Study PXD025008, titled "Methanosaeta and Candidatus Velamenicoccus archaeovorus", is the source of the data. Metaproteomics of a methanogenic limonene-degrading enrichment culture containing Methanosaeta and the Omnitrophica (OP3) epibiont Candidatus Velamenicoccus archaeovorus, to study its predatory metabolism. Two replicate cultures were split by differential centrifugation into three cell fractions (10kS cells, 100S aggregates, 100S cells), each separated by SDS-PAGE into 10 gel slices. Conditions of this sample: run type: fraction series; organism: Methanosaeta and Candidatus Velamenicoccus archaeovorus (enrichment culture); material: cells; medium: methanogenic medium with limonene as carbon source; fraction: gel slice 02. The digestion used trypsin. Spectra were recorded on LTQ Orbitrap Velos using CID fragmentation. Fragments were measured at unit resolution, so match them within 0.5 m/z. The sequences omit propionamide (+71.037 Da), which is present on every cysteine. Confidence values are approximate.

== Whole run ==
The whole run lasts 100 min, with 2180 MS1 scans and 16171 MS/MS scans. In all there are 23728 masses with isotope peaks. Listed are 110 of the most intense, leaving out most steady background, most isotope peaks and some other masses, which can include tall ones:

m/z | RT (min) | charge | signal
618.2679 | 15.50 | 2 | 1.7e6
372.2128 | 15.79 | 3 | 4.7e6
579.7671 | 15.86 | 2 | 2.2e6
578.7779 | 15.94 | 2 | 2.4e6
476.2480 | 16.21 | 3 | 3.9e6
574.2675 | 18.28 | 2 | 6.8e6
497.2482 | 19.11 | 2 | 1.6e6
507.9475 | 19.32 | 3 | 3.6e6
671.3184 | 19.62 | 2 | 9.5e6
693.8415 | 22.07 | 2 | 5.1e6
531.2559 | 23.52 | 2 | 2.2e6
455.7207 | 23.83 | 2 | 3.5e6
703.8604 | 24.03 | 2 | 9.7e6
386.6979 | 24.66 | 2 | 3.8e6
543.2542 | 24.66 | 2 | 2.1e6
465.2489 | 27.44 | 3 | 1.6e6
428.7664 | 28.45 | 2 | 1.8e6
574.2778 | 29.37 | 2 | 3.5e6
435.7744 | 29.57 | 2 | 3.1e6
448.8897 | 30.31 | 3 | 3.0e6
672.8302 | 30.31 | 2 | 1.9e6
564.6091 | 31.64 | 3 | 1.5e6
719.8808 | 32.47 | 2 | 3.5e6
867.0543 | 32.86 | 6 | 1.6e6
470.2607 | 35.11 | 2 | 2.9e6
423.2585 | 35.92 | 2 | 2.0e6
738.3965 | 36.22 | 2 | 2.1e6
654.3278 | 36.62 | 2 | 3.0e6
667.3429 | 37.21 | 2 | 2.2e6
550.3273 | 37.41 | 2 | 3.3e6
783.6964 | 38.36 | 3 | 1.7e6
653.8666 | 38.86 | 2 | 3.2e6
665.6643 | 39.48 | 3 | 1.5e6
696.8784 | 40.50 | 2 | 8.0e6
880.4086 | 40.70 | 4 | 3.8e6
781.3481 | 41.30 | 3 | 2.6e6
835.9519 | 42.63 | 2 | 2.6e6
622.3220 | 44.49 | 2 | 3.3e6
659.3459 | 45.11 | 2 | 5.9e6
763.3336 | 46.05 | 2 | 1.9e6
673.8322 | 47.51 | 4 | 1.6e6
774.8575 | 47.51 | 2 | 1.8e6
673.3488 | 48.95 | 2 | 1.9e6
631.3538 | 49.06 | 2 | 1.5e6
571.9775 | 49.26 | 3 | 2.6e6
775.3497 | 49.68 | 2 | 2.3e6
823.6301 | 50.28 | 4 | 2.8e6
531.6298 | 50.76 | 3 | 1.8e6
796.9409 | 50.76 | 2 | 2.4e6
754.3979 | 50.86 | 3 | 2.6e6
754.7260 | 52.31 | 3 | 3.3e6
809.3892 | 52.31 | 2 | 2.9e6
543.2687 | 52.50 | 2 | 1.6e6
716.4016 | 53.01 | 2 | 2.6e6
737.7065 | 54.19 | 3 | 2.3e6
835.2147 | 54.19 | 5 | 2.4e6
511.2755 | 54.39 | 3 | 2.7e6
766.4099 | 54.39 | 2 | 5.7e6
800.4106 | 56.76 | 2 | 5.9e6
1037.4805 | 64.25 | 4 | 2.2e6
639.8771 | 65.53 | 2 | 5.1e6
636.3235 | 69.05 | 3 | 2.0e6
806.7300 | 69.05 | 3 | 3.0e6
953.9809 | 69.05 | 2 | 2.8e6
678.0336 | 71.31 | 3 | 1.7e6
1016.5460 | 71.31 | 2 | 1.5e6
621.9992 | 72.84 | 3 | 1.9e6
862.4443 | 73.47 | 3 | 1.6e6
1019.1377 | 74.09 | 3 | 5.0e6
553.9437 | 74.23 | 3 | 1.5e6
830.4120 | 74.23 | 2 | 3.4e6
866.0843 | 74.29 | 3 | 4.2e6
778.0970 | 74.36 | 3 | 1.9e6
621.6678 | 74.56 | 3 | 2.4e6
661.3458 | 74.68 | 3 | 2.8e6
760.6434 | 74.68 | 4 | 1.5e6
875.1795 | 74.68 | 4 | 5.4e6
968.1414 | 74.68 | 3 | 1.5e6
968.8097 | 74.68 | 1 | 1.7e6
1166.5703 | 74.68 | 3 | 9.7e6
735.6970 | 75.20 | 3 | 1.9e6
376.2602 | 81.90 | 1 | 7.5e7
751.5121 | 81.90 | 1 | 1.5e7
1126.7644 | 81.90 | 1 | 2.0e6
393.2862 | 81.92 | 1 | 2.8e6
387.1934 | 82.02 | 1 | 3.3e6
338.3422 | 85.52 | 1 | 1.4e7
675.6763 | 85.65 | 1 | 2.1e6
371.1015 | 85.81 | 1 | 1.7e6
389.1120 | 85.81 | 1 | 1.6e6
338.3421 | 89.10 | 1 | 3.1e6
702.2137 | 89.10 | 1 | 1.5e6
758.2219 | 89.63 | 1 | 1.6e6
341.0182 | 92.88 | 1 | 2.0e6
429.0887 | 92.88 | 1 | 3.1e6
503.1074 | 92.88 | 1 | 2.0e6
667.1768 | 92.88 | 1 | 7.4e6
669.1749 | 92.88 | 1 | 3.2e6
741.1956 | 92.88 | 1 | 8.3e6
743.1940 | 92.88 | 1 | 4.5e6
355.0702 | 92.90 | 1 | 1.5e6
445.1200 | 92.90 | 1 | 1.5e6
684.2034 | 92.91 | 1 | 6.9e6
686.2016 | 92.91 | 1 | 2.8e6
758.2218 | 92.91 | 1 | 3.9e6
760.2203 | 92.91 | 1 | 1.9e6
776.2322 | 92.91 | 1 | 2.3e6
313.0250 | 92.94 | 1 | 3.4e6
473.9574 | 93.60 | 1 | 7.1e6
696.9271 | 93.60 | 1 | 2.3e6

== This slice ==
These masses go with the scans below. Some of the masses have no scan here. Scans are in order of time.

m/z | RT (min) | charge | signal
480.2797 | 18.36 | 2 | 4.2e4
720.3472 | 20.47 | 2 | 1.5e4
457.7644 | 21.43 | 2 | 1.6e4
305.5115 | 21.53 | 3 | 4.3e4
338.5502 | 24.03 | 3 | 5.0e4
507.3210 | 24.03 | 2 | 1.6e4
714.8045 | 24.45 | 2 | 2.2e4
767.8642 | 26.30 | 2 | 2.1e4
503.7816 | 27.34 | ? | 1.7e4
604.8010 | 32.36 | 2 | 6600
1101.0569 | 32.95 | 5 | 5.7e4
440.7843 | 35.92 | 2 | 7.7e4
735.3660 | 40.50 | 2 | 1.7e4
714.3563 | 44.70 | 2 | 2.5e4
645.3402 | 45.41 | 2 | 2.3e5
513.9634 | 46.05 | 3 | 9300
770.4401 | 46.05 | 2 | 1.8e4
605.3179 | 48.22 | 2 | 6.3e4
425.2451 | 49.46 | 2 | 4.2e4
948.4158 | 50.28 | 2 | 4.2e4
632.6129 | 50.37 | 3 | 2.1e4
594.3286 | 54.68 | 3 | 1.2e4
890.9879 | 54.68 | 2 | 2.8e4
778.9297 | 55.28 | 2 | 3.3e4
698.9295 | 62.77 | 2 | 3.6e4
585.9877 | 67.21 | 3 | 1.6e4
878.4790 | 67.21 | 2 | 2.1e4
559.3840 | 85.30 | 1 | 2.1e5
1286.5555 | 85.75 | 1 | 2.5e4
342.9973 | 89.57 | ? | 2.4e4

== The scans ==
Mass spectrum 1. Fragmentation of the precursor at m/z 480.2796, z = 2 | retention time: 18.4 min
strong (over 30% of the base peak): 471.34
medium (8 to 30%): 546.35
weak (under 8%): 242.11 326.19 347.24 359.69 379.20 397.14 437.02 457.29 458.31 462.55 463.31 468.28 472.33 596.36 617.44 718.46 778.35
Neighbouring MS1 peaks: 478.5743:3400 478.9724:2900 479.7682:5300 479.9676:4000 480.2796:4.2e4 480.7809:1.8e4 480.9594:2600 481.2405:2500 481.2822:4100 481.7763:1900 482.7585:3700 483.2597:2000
Fragment ions: {"b3-NH3": 326.19, "y3": 347.24, "y7++": 359.69, "b4-NH3": 397.14, "b5-NH3": 468.28, "p-H2O++": 471.34, "y5": 546.35, "b6-NH3": 596.36, "y6": 617.44, "y7": 718.46}
Proposed sequence: QITAAQSLK [strong, 90%]

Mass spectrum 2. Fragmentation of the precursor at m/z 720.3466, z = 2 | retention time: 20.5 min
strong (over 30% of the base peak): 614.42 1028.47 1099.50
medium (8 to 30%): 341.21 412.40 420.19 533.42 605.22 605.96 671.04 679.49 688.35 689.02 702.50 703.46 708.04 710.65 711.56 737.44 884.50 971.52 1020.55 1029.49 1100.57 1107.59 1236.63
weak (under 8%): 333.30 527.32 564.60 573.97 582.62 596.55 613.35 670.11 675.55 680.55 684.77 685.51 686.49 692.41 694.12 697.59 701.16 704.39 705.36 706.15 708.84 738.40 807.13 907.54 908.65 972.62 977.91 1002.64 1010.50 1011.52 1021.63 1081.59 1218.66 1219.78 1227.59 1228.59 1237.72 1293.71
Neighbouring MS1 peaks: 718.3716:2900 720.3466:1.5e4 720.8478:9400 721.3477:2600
Fragment ions: {"y3": 333.30, "b3": 341.21, "b4": 412.40, "y4": 420.19, "y5": 533.42, "y12++": 614.42, "y13++": 671.04, "b7-H2O": 685.51, "b7": 703.46, "b7 M+1": 704.39, "p-H2O++": 711.56, "y7": 737.44, "y7 M+1": 738.40, "y8": 884.50, "b9": 907.54, "y9": 971.52, "y9 M+1": 972.62, "b10-H2O": 1002.64, "y10-H2O": 1010.50, "y10-NH3": 1011.52, "b10": 1020.55, "b10 M+1": 1021.63, "y10": 1028.47, "y10 M+1": 1029.49, "y11-H2O": 1081.59, "y11": 1099.50, "y11 M+1": 1100.57, "b11": 1107.59, "b12-H2O": 1218.66, "b12-H2O M+1": 1219.78, "y12": 1227.59, "y12 M+1": 1228.59, "b12": 1236.63, "b12 M+1": 1237.72, "b13": 1293.71}
Proposed sequence: VIQAGSM(+15.99)GM(+15.99)ISEGK [very strong, 99%]

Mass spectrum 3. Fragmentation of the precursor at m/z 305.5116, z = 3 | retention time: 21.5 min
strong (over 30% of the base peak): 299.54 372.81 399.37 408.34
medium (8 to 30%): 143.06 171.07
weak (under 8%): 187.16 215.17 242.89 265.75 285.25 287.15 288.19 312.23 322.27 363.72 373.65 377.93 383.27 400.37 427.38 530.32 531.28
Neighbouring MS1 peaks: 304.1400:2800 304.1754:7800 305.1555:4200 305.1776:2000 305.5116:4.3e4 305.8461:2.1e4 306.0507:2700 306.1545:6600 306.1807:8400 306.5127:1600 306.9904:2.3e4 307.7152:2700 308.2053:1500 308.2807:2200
Fragment ions: {"a2": 143.06, "b2": 171.07, "y5+++": 215.17, "y4++": 265.75, "p-H2O+++": 299.54, "y5++": 322.27, "y6++": 372.81, "y3": 383.27, "y7-H2O++": 399.37, "y7++": 408.34, "y4": 530.32, "y4 M+1": 531.28}
Proposed sequence: VATIFAHR [very strong, 99%]

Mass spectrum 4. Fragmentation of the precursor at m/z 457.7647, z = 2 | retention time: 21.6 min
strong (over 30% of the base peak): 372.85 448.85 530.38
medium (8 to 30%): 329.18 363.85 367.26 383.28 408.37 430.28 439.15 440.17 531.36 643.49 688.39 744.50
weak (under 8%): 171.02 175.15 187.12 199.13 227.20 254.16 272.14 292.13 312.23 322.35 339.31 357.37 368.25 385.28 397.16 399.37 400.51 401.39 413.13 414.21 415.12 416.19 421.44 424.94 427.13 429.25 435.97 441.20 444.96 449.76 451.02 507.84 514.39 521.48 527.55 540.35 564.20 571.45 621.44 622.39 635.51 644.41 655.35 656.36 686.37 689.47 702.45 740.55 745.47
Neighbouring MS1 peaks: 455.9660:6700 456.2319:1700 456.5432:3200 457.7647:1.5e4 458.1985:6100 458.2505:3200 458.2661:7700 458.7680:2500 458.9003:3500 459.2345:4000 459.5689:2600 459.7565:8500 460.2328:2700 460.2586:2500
Same neutral mass as scan 3, in a different charge state and at about the same time. Shared peaks include that scan's y3, y4, y6++ and y7++.
Fragment ions: {"y1": 175.15, "b3-H2O": 254.16, "b3": 272.14, "y2": 312.23, "y6-H2O++": 363.85, "b4-H2O": 367.26, "b4-H2O M+1": 368.25, "y6++": 372.85, "y3": 383.28, "b4": 385.28, "y7++": 408.37, "p-H2O++": 448.85, "b5-H2O": 514.39, "y4": 530.38, "y4 M+1": 531.36, "y5": 643.49, "y5 M+1": 644.41, "b7": 740.55, "y6": 744.50, "y6 M+1": 745.47}
Proposed sequence: VATIFAHR [very strong, 99%]

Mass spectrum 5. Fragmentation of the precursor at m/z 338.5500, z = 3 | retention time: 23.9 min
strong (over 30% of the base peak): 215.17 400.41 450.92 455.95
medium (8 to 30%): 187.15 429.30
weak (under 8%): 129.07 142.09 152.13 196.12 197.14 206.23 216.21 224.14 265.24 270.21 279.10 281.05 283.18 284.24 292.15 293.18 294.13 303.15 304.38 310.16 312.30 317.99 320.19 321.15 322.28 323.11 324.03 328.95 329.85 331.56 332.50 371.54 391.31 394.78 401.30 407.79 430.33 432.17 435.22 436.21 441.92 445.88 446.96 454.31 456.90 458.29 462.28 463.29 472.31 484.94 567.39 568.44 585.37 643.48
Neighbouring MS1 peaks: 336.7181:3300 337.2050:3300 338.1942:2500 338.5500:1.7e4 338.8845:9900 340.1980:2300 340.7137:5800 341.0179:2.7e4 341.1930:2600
Fragment ions: {"a2": 187.15, "b2": 215.17, "y8++": 400.41, "y4": 429.30, "y4 M+1": 430.33, "y9++": 450.92, "b5-H2O": 454.31, "b5": 472.31, "b6-H2O": 567.39, "b6-H2O M+1": 568.44, "y6": 643.48}
Proposed sequence: LTGVTLPGKK [very strong, 99%]

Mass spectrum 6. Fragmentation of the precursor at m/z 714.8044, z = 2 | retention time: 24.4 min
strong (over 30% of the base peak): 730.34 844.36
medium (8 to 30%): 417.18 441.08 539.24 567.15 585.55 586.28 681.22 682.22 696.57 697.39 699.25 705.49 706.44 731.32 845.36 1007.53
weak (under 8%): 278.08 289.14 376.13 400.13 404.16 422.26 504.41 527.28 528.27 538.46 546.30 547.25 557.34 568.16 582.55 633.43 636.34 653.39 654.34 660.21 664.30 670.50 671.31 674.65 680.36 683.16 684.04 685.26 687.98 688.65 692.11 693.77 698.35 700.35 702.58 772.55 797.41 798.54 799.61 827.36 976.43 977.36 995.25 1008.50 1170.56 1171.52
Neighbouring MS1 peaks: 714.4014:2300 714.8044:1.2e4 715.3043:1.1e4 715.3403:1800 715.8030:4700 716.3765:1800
Fragment ions: {"y2": 289.14, "b3-H2O": 404.16, "y3": 417.18, "b3": 422.26, "y8++": 504.41, "y4-H2O": 528.27, "y4": 546.30, "a4": 557.34, "b4-H2O": 567.15, "b4-H2O M+1": 568.16, "b4 or y9++": 585.55, "y5": 633.43, "a5": 671.31, "b5-H2O": 681.22, "b5-H2O M+1": 682.22, "b5": 699.25, "b5 M+1": 700.35, "y6": 730.34, "y6 M+1": 731.32, "y7-NH3": 827.36, "y7": 844.36, "y7 M+1": 845.36, "y8": 1007.53, "y8 M+1": 1008.50, "y9": 1170.56, "y9 M+1": 1171.52}
Proposed sequence: EEYYNPSEQNR [very strong, 99%]

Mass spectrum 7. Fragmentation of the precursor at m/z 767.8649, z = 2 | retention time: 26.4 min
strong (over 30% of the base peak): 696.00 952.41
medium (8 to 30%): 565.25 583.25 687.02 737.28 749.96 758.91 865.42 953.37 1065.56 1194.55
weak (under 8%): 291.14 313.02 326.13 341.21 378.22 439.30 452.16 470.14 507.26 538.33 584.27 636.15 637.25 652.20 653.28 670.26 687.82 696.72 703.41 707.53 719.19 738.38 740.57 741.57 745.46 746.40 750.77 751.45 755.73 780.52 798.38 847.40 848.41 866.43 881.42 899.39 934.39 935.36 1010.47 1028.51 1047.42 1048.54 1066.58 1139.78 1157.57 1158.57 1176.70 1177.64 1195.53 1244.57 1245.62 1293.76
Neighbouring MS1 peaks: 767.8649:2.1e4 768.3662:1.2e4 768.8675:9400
Fragment ions: {"y3": 291.14, "b4": 341.21, "y4": 378.22, "b5-H2O": 452.16, "b5": 470.14, "y5": 507.26, "b6-H2O": 565.25, "b6": 583.25, "b6 M+1": 584.27, "y6": 636.15, "y6 M+1": 637.25, "b7": 670.26, "y13-H2O++": 687.02, "y13++": 696.00, "y7": 737.28, "y7 M+1": 738.38, "p-H2O++": 758.91, "b8-H2O": 780.52, "b8": 798.38, "y8-NH3": 848.41, "y8": 865.42, "y8 M+1": 866.43, "b9-H2O": 881.42, "b9": 899.39, "y9-H2O": 934.39, "y9": 952.41, "y9 M+1": 953.37, "b10-H2O": 1010.47, "b10": 1028.51, "y10-H2O": 1047.42, "y10": 1065.56, "y10 M+1": 1066.58, "b11": 1157.57, "b11 M+1": 1158.57, "y11": 1194.55, "y11 M+1": 1195.53, "b12": 1244.57, "b12 M+1": 1245.62}
Proposed sequence: GSPVELSQTEESSGK [very strong, 99%]

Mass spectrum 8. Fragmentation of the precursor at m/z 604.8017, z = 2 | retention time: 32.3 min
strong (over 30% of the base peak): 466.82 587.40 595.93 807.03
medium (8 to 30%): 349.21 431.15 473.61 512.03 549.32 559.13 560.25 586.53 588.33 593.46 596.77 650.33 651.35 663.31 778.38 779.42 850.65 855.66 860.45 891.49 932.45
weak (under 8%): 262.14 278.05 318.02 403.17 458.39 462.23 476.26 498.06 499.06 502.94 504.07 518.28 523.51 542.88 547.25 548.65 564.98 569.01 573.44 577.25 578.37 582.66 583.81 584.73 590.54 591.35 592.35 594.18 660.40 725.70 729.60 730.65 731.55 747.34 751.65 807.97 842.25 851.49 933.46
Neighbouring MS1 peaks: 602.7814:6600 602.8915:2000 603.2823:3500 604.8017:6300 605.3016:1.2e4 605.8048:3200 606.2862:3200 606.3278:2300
Fragment ions: {"y2": 262.14, "b3": 318.02, "y3": 349.21, "a4": 403.17, "b4": 431.15, "y4": 462.23, "y9++": 512.03, "y5": 549.32, "b5": 559.13, "p-H2O++": 595.93, "y6": 650.33, "y6 M+1": 651.35, "b6": 660.40, "b7": 747.34, "y7": 778.38, "y7 M+1": 779.42, "b8": 860.45, "y8": 891.49}
Proposed sequence: GEMLQTSLSSR [very strong, 99%]

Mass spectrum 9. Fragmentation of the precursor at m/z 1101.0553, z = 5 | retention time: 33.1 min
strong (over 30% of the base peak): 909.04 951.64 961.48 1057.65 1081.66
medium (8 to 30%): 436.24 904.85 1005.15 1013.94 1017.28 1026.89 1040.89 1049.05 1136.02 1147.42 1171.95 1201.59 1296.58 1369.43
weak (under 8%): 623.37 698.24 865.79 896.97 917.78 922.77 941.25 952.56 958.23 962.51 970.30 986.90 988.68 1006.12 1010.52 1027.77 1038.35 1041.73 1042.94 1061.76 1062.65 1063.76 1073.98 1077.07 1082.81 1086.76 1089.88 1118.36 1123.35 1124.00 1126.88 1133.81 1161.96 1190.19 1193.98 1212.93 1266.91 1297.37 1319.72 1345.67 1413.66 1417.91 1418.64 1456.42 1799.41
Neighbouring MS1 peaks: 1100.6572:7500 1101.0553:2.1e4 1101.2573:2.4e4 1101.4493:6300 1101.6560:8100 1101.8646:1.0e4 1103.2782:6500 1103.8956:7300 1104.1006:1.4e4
Fragment ions: none
Proposed sequence: unidentified

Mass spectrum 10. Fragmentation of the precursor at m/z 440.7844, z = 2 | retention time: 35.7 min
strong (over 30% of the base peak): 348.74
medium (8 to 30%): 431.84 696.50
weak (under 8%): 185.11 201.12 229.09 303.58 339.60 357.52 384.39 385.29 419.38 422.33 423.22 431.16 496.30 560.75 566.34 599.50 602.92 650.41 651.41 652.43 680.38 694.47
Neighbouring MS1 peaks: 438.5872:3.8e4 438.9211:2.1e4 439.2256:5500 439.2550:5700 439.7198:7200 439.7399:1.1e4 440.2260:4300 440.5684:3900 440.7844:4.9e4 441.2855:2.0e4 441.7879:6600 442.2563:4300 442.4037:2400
Fragment ions: {"y6++": 348.74, "y3": 385.29, "p-H2O++": 431.84, "y6": 696.50}
Proposed sequence: LAPTIPLR [very strong, 98%]

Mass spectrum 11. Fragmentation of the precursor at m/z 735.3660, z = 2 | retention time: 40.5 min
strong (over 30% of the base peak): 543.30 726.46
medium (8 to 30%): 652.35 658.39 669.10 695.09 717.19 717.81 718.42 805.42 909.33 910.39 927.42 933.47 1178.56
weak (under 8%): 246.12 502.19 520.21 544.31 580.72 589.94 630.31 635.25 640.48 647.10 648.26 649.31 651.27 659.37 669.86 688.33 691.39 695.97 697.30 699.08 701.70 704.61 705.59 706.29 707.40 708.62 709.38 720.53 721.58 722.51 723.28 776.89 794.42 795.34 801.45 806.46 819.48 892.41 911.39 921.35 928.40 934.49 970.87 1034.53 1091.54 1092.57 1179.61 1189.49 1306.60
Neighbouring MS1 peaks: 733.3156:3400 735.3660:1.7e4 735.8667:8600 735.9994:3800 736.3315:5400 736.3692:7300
Fragment ions: {"y2": 246.12, "b5-NH3": 520.21, "y5": 543.30, "y5 M+1": 544.31, "y11++": 589.94, "y6-H2O": 640.48, "b6-NH3": 648.26, "b6-NH3 M+1": 649.31, "y6": 658.39, "y6 M+1": 659.37, "p-H2O++": 726.46, "b7-H2O": 794.42, "b7-NH3": 795.34, "y7": 805.42, "y7 M+1": 806.46, "b8-H2O": 909.33, "b8-H2O M+1": 910.39, "b8": 927.42, "b8 M+1": 928.40, "y8": 933.47, "y8 M+1": 934.49, "y9": 1034.53, "y10": 1091.54, "y10 M+1": 1092.57, "y11": 1178.56, "y11 M+1": 1179.61, "b12-NH3": 1306.60}
Proposed sequence: QYSGTQFDPSIVK [very strong, 99%]

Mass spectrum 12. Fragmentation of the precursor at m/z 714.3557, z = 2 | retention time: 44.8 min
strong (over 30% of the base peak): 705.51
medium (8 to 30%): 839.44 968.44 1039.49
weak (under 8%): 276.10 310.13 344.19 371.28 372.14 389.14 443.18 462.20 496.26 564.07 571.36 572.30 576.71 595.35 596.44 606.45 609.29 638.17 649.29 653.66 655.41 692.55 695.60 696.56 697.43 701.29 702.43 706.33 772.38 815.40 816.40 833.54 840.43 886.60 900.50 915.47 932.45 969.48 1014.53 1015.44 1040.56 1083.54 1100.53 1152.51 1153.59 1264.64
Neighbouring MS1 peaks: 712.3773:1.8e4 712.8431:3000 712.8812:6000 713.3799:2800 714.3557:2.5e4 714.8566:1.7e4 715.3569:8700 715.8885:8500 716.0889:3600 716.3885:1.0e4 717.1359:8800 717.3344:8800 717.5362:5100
Fragment ions: {"y2": 310.13, "b3-NH3": 372.14, "b3": 389.14, "b4-NH3": 443.18, "y4": 496.26, "y10++": 576.71, "y5": 595.35, "y5 M+1": 596.44, "p-H2O++": 705.51, "b7-H2O": 815.40, "y7": 839.44, "y7 M+1": 840.43, "b8-NH3": 915.47, "b8": 932.45, "y8": 968.44, "y8 M+1": 969.48, "y9": 1039.49, "y9 M+1": 1040.56, "y10": 1152.51, "y10 M+1": 1153.59}
Proposed sequence: QFIAEEDVSVYK [very strong, 99%]

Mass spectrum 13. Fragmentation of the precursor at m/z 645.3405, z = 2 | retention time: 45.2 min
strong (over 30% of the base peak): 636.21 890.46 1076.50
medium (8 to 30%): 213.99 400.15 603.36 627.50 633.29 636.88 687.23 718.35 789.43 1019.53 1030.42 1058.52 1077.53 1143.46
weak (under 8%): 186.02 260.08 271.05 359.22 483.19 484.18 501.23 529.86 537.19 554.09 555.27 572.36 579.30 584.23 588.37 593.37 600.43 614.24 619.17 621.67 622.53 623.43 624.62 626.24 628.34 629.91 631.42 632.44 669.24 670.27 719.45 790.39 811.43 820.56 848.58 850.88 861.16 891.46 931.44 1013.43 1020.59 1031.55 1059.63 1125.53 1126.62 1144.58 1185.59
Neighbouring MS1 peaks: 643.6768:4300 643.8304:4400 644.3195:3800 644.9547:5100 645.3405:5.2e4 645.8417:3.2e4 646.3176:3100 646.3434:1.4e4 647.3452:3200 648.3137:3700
Fragment ions: {"a2": 186.02, "b2": 213.99, "y2": 260.08, "b3": 271.05, "y3": 359.22, "b4": 400.15, "b5-H2O": 483.19, "b5-NH3": 484.18, "b5": 501.23, "b6-NH3": 555.27, "b6": 572.36, "y11++": 588.37, "y5": 603.36, "p-H2O++": 636.21, "b7-H2O": 669.24, "b7": 687.23, "y6": 718.35, "y6 M+1": 719.45, "y7": 789.43, "y7 M+1": 790.39, "y8": 890.46, "y8 M+1": 891.46, "b10-NH3": 1013.43, "y9": 1019.53, "y9 M+1": 1020.59, "b10": 1030.42, "b10 M+1": 1031.55, "y10-H2O": 1058.52, "y10-H2O M+1": 1059.63, "y10": 1076.50, "y10 M+1": 1077.53, "b11-H2O": 1125.53, "b11": 1143.46, "b11 M+1": 1144.58}
Proposed sequence: NVGETADPFVIK [very strong, 99%]

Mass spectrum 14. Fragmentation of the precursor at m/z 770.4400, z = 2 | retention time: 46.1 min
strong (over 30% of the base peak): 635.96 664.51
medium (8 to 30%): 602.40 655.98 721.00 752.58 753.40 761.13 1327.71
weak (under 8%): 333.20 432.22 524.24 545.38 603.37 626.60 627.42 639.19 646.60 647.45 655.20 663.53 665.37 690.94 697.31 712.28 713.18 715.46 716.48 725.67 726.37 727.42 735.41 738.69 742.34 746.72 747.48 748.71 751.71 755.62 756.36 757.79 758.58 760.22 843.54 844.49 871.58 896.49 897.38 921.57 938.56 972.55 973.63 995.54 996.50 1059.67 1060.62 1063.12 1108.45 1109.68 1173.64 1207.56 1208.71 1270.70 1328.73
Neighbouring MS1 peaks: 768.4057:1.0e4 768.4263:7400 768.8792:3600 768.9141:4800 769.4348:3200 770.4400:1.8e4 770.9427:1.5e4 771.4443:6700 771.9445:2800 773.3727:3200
Fragment ions: {"y3": 333.20, "y4": 432.22, "y5": 545.38, "y6": 602.40, "y6 M+1": 603.37, "y12++": 635.96, "y13++": 664.51, "b7": 697.31, "y7": 715.46, "y7 M+1": 716.48, "y14++": 721.00, "p-H2O++": 761.13, "y8": 843.54, "y8 M+1": 844.49, "b9-NH3": 921.57, "b9": 938.56, "y9": 972.55, "y9 M+1": 973.63, "b10": 995.54, "b10 M+1": 996.50, "y10": 1059.67, "y10 M+1": 1060.62, "b11": 1108.45, "b12": 1207.56, "b12 M+1": 1208.71, "y13": 1327.71, "y13 M+1": 1328.73}
Proposed sequence: VIGPNSEQLGIVSVK [very strong, 99%]

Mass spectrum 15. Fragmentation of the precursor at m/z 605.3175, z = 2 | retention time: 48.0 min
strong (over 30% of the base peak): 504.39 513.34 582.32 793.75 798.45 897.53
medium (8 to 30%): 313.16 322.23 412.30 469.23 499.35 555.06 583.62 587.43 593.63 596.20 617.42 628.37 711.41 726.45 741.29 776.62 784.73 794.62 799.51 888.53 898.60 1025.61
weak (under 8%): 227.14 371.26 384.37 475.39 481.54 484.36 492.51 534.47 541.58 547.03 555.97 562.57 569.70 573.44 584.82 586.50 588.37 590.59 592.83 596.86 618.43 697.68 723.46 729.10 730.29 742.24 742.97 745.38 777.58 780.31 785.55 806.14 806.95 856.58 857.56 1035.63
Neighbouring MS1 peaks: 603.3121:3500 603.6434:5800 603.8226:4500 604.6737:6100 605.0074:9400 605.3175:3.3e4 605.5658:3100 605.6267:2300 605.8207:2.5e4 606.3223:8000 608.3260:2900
Fragment ions: {"b3": 313.16, "y2": 322.23, "a4": 384.37, "b4": 412.30, "y3": 469.23, "b5": 499.35, "y8-H2O++": 504.39, "y8++": 513.34, "y4": 582.32, "p-H2O++": 596.20, "b6": 628.37, "y5": 711.41, "b7-H2O": 723.46, "y6": 798.45, "y6 M+1": 799.51, "b8": 888.53, "y7": 897.53, "y7 M+1": 898.60, "y8": 1025.61, "b9": 1035.63}
Proposed sequence: ALQVSELM(+15.99)FR [very strong, 99%]

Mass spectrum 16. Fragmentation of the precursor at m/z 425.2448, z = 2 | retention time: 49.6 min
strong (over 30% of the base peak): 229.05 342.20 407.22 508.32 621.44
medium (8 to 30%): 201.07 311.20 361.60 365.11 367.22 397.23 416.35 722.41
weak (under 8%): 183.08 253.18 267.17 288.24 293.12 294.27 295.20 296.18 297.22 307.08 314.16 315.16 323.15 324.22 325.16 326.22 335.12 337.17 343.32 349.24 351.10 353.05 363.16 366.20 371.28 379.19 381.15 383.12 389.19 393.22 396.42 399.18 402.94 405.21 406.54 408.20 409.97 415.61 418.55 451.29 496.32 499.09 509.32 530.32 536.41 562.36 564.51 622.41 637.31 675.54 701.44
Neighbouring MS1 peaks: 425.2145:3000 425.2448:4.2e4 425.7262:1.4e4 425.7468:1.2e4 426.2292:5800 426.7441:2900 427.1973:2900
Fragment ions: {"a2": 201.07, "b2": 229.05, "y2": 288.24, "y5++": 311.20, "a3": 314.16, "b3-H2O": 324.22, "b3": 342.20, "b4-H2O": 381.15, "b4": 399.18, "p-H2O++": 416.35, "y3": 451.29, "y4": 508.32, "y4 M+1": 509.32, "b5": 562.36, "y5": 621.44, "y5 M+1": 622.41}
Proposed sequence: DLIGYIR [very strong, 98%]

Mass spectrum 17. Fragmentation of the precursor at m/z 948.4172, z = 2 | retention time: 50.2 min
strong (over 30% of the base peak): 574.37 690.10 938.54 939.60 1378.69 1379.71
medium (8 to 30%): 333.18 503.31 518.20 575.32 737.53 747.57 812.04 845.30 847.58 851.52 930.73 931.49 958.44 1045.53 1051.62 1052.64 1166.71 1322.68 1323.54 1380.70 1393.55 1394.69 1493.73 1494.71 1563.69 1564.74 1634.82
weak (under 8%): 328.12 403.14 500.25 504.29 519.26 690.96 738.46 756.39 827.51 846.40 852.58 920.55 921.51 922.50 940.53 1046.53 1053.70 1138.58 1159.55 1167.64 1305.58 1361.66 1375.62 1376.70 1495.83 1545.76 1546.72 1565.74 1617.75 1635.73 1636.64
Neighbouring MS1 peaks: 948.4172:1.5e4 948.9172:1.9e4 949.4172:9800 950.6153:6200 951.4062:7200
Fragment ions: {"y3": 333.18, "b4": 403.14, "b5-H2O": 500.25, "y5": 503.31, "y5 M+1": 504.29, "b5": 518.20, "b5 M+1": 519.26, "y6": 574.37, "y6 M+1": 575.32, "y13++": 690.10, "y7": 737.53, "y7 M+1": 738.46, "y14++": 747.57, "y15++": 812.04, "b8": 845.30, "b8 M+1": 846.40, "y16++": 847.58, "y8": 851.52, "y8 M+1": 852.58, "y9-H2O": 920.55, "y9-NH3": 921.51, "y9": 938.54, "b9": 958.44, "b10": 1045.53, "b10 M+1": 1046.53, "y10": 1051.62, "y10 M+1": 1052.64, "b11": 1159.55, "y11": 1166.71, "y11 M+1": 1167.64, "b12-NH3": 1305.58, "b12": 1322.68, "b12 M+1": 1323.54, "y13-NH3": 1361.66, "b13-H2O": 1375.62, "b13-NH3": 1376.70, "y13": 1378.69, "y13 M+1": 1379.71, "b13": 1393.55, "b13 M+1": 1394.69, "y14": 1493.73, "y14 M+1": 1494.71, "b15-H2O": 1545.76, "b15-NH3": 1546.72, "b15": 1563.69, "b15 M+1": 1564.74, "b16-NH3": 1617.75, "b16": 1634.82, "b16 M+1": 1635.73}
Proposed sequence: SDAEDPDDISNYAGLASR [very strong, 99%]

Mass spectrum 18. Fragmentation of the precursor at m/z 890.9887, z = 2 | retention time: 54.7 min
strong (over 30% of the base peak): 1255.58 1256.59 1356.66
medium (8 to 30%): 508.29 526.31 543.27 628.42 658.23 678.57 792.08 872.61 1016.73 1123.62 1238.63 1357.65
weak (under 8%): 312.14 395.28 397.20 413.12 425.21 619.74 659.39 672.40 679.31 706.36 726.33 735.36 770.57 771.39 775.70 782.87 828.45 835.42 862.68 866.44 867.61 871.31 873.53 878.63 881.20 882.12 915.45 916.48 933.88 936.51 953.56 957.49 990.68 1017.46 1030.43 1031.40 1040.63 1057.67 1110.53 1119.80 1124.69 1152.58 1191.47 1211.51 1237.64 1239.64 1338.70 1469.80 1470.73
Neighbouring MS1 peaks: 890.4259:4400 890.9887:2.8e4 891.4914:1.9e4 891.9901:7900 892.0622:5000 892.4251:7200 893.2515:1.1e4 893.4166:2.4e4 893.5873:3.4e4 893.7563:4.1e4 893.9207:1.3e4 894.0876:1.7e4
Fragment ions: {"b3": 312.14, "a4": 397.20, "b4": 425.21, "b5-H2O": 508.29, "b5": 526.31, "y5": 543.27, "y12++": 628.42, "y6": 658.23, "y6 M+1": 659.39, "y13++": 678.57, "y14++": 735.36, "y7": 771.39, "y15++": 792.08, "y8": 828.45, "b8": 866.44, "p-H2O++": 882.12, "y9": 915.45, "y9 M+1": 916.48, "b9-NH3": 936.51, "b9": 953.56, "y10": 1030.43, "y10 M+1": 1031.40, "b11": 1123.62, "b11 M+1": 1124.69, "y12-H2O": 1237.64, "b12": 1238.63, "b12 M+1": 1239.64, "y12": 1255.58, "y12 M+1": 1256.59, "y13-H2O": 1338.70, "y13": 1356.66, "y13 M+1": 1357.65, "y14": 1469.80, "y14 M+1": 1470.73}
Proposed sequence: VVLITPQDSGIDPDLAK [very strong, 99%]

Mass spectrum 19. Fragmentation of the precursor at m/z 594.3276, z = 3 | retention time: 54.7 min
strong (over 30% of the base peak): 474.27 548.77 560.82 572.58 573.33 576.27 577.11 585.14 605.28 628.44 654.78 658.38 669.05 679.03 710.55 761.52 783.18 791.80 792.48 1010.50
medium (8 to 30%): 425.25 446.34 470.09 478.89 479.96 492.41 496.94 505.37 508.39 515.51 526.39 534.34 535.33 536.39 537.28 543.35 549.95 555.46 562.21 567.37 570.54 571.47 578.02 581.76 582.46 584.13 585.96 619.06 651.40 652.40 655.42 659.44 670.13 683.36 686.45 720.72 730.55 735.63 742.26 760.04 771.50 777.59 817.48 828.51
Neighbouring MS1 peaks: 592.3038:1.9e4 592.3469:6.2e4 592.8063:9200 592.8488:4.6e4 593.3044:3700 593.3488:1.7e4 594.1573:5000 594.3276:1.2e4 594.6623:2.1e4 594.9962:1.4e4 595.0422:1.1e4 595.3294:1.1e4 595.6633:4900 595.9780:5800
The same neutral mass as scan 18, at another charge and at about the same time. Shared peaks include that scan's y5, y6, y7, y8, y12++, y13++, y14++ and y15++.
Fragment ions: {"y4": 446.34, "b5-H2O": 508.39, "b5": 526.39, "y5": 543.35, "y12++": 628.44, "y6": 658.38, "y6 M+1": 659.44, "y13++": 679.03, "y14++": 735.63, "y7": 771.50, "y15++": 791.80, "y8": 828.51, "b10": 1010.50}
Proposed sequence: VVLITPQDSGIDPDLAK [very strong, 99%]

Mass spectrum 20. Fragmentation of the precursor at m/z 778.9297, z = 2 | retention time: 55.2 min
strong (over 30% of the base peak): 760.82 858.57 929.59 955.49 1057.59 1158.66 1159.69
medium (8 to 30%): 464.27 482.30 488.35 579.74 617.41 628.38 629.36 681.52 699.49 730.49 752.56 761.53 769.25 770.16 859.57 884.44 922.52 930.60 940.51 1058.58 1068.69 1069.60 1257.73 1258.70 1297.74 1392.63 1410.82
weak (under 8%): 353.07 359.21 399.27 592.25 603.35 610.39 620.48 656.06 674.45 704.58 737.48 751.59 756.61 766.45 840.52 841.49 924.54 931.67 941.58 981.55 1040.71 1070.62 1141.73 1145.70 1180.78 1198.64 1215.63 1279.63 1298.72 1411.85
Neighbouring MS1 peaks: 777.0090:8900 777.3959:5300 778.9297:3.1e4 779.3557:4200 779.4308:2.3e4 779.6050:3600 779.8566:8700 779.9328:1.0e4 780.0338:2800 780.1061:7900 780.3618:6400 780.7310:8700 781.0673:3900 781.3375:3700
Fragment ions: {"y3": 359.21, "b4": 399.27, "b5-H2O": 482.30, "y4": 488.35, "b6-H2O": 610.39, "y5": 617.41, "y11-H2O++": 620.48, "b6": 628.38, "y11++": 629.36, "b7": 699.49, "y6": 730.49, "p-H2O++": 770.16, "y7-H2O": 840.52, "y7": 858.57, "y7 M+1": 859.57, "b9-H2O": 922.52, "y8": 929.59, "y8 M+1": 930.60, "b9": 940.51, "b9 M+1": 941.58, "y9-NH3": 1040.71, "y9": 1057.59, "y9 M+1": 1058.58, "y10-NH3": 1141.73, "y10": 1158.66, "y10 M+1": 1159.69, "b11": 1198.64, "y11": 1257.73, "y11 M+1": 1258.70, "b12-H2O": 1279.63, "b12": 1297.74, "b12 M+1": 1298.72, "b13": 1410.82, "b13 M+1": 1411.85}
Proposed sequence: EGIVTQAQLEEVIK [very strong, 99%]

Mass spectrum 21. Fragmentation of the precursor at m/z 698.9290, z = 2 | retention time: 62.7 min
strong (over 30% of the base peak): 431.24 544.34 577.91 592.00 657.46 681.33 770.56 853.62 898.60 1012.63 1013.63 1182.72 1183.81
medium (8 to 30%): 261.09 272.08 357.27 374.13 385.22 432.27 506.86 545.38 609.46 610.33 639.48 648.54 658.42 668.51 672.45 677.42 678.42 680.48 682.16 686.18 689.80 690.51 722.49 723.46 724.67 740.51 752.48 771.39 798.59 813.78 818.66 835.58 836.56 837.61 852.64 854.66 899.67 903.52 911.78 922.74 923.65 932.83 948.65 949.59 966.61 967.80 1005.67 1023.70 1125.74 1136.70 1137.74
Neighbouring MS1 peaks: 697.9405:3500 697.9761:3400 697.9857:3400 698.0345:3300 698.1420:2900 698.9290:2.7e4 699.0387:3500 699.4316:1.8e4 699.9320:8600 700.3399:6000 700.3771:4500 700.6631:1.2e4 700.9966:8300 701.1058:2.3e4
Fragment ions: {"y2": 261.09, "b3": 272.08, "a4": 357.27, "y3": 374.13, "b4": 385.22, "y4": 431.24, "y4 M+1": 432.27, "y9++": 506.86, "y5": 544.34, "y5 M+1": 545.38, "y11++": 592.00, "b6-NH3": 610.33, "y12++": 648.54, "y6": 657.46, "y6 M+1": 658.42, "p-H2O++": 689.80, "b7-H2O": 722.49, "b7-NH3": 723.46, "b7": 740.51, "y7": 770.56, "y7 M+1": 771.39, "b8-H2O": 835.58, "b8": 853.62, "b8 M+1": 854.66, "y8": 898.60, "y8 M+1": 899.67, "b9-H2O": 948.65, "b9": 966.61, "b9 M+1": 967.80, "b10-H2O": 1005.67, "y9": 1012.63, "y9 M+1": 1013.63, "b10": 1023.70, "y10": 1125.74, "b11": 1136.70, "b11 M+1": 1137.74, "y11": 1182.72, "y11 M+1": 1183.81}
Proposed sequence: TLGINQLIIGINK [very strong, 99%]

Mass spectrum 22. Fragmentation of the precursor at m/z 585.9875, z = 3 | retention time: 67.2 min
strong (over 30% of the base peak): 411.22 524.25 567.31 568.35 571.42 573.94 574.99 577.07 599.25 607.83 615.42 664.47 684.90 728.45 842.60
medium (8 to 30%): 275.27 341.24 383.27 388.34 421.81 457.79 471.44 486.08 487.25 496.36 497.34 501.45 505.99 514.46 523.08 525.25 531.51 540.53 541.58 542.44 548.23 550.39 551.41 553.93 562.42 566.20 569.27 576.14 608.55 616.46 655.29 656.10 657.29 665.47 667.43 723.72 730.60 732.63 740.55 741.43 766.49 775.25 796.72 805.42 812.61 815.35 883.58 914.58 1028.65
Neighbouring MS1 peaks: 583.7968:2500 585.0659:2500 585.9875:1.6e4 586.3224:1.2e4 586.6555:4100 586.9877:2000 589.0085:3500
Fragment ions: {"y2": 275.27, "y3": 388.34, "b4-H2O": 411.22, "b9++": 457.79, "y8++": 471.44, "y4": 501.45, "b5-H2O": 524.25, "b5-H2O M+1": 525.25, "b5": 542.44, "y10++": 550.39, "b11++": 571.42, "y11++": 607.83, "y5": 615.42, "y5 M+1": 616.46, "y12++": 664.47, "b13++": 684.90, "y6": 728.45, "b14++": 741.43, "b8": 815.35, "y7": 842.60, "b9": 914.58, "b10": 1028.65}
Proposed sequence: EADLIDTGVNLNILQK [very strong, 99%]

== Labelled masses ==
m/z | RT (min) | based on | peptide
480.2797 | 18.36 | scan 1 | QITAAQSLK
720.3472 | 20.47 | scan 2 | VIQAGSM(+15.99)GM(+15.99)ISEGK
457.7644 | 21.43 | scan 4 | VATIFAHR
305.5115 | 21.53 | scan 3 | VATIFAHR
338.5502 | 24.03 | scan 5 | LTGVTLPGKK
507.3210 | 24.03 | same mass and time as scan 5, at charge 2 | LTGVTLPGKK
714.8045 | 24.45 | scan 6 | EEYYNPSEQNR
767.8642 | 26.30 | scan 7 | GSPVELSQTEESSGK
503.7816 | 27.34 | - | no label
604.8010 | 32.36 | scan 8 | GEMLQTSLSSR
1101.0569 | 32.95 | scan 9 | no label
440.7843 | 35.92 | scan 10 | LAPTIPLR
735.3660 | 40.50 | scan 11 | QYSGTQFDPSIVK
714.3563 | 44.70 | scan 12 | QFIAEEDVSVYK
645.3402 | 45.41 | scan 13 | NVGETADPFVIK
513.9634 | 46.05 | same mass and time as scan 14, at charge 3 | VIGPNSEQLGIVSVK
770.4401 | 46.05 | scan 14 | VIGPNSEQLGIVSVK
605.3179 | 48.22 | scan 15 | ALQVSELM(+15.99)FR
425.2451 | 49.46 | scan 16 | DLIGYIR
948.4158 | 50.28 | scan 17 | SDAEDPDDISNYAGLASR
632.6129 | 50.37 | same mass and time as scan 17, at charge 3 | SDAEDPDDISNYAGLASR
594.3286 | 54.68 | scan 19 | VVLITPQDSGIDPDLAK
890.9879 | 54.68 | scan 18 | VVLITPQDSGIDPDLAK
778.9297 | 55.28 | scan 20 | EGIVTQAQLEEVIK
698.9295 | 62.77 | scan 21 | TLGINQLIIGINK
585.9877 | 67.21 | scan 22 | EADLIDTGVNLNILQK
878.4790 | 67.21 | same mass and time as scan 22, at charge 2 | EADLIDTGVNLNILQK
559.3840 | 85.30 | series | probably a PEG-type polymer or detergent, in a series 44.026 Da apart in neutral mass
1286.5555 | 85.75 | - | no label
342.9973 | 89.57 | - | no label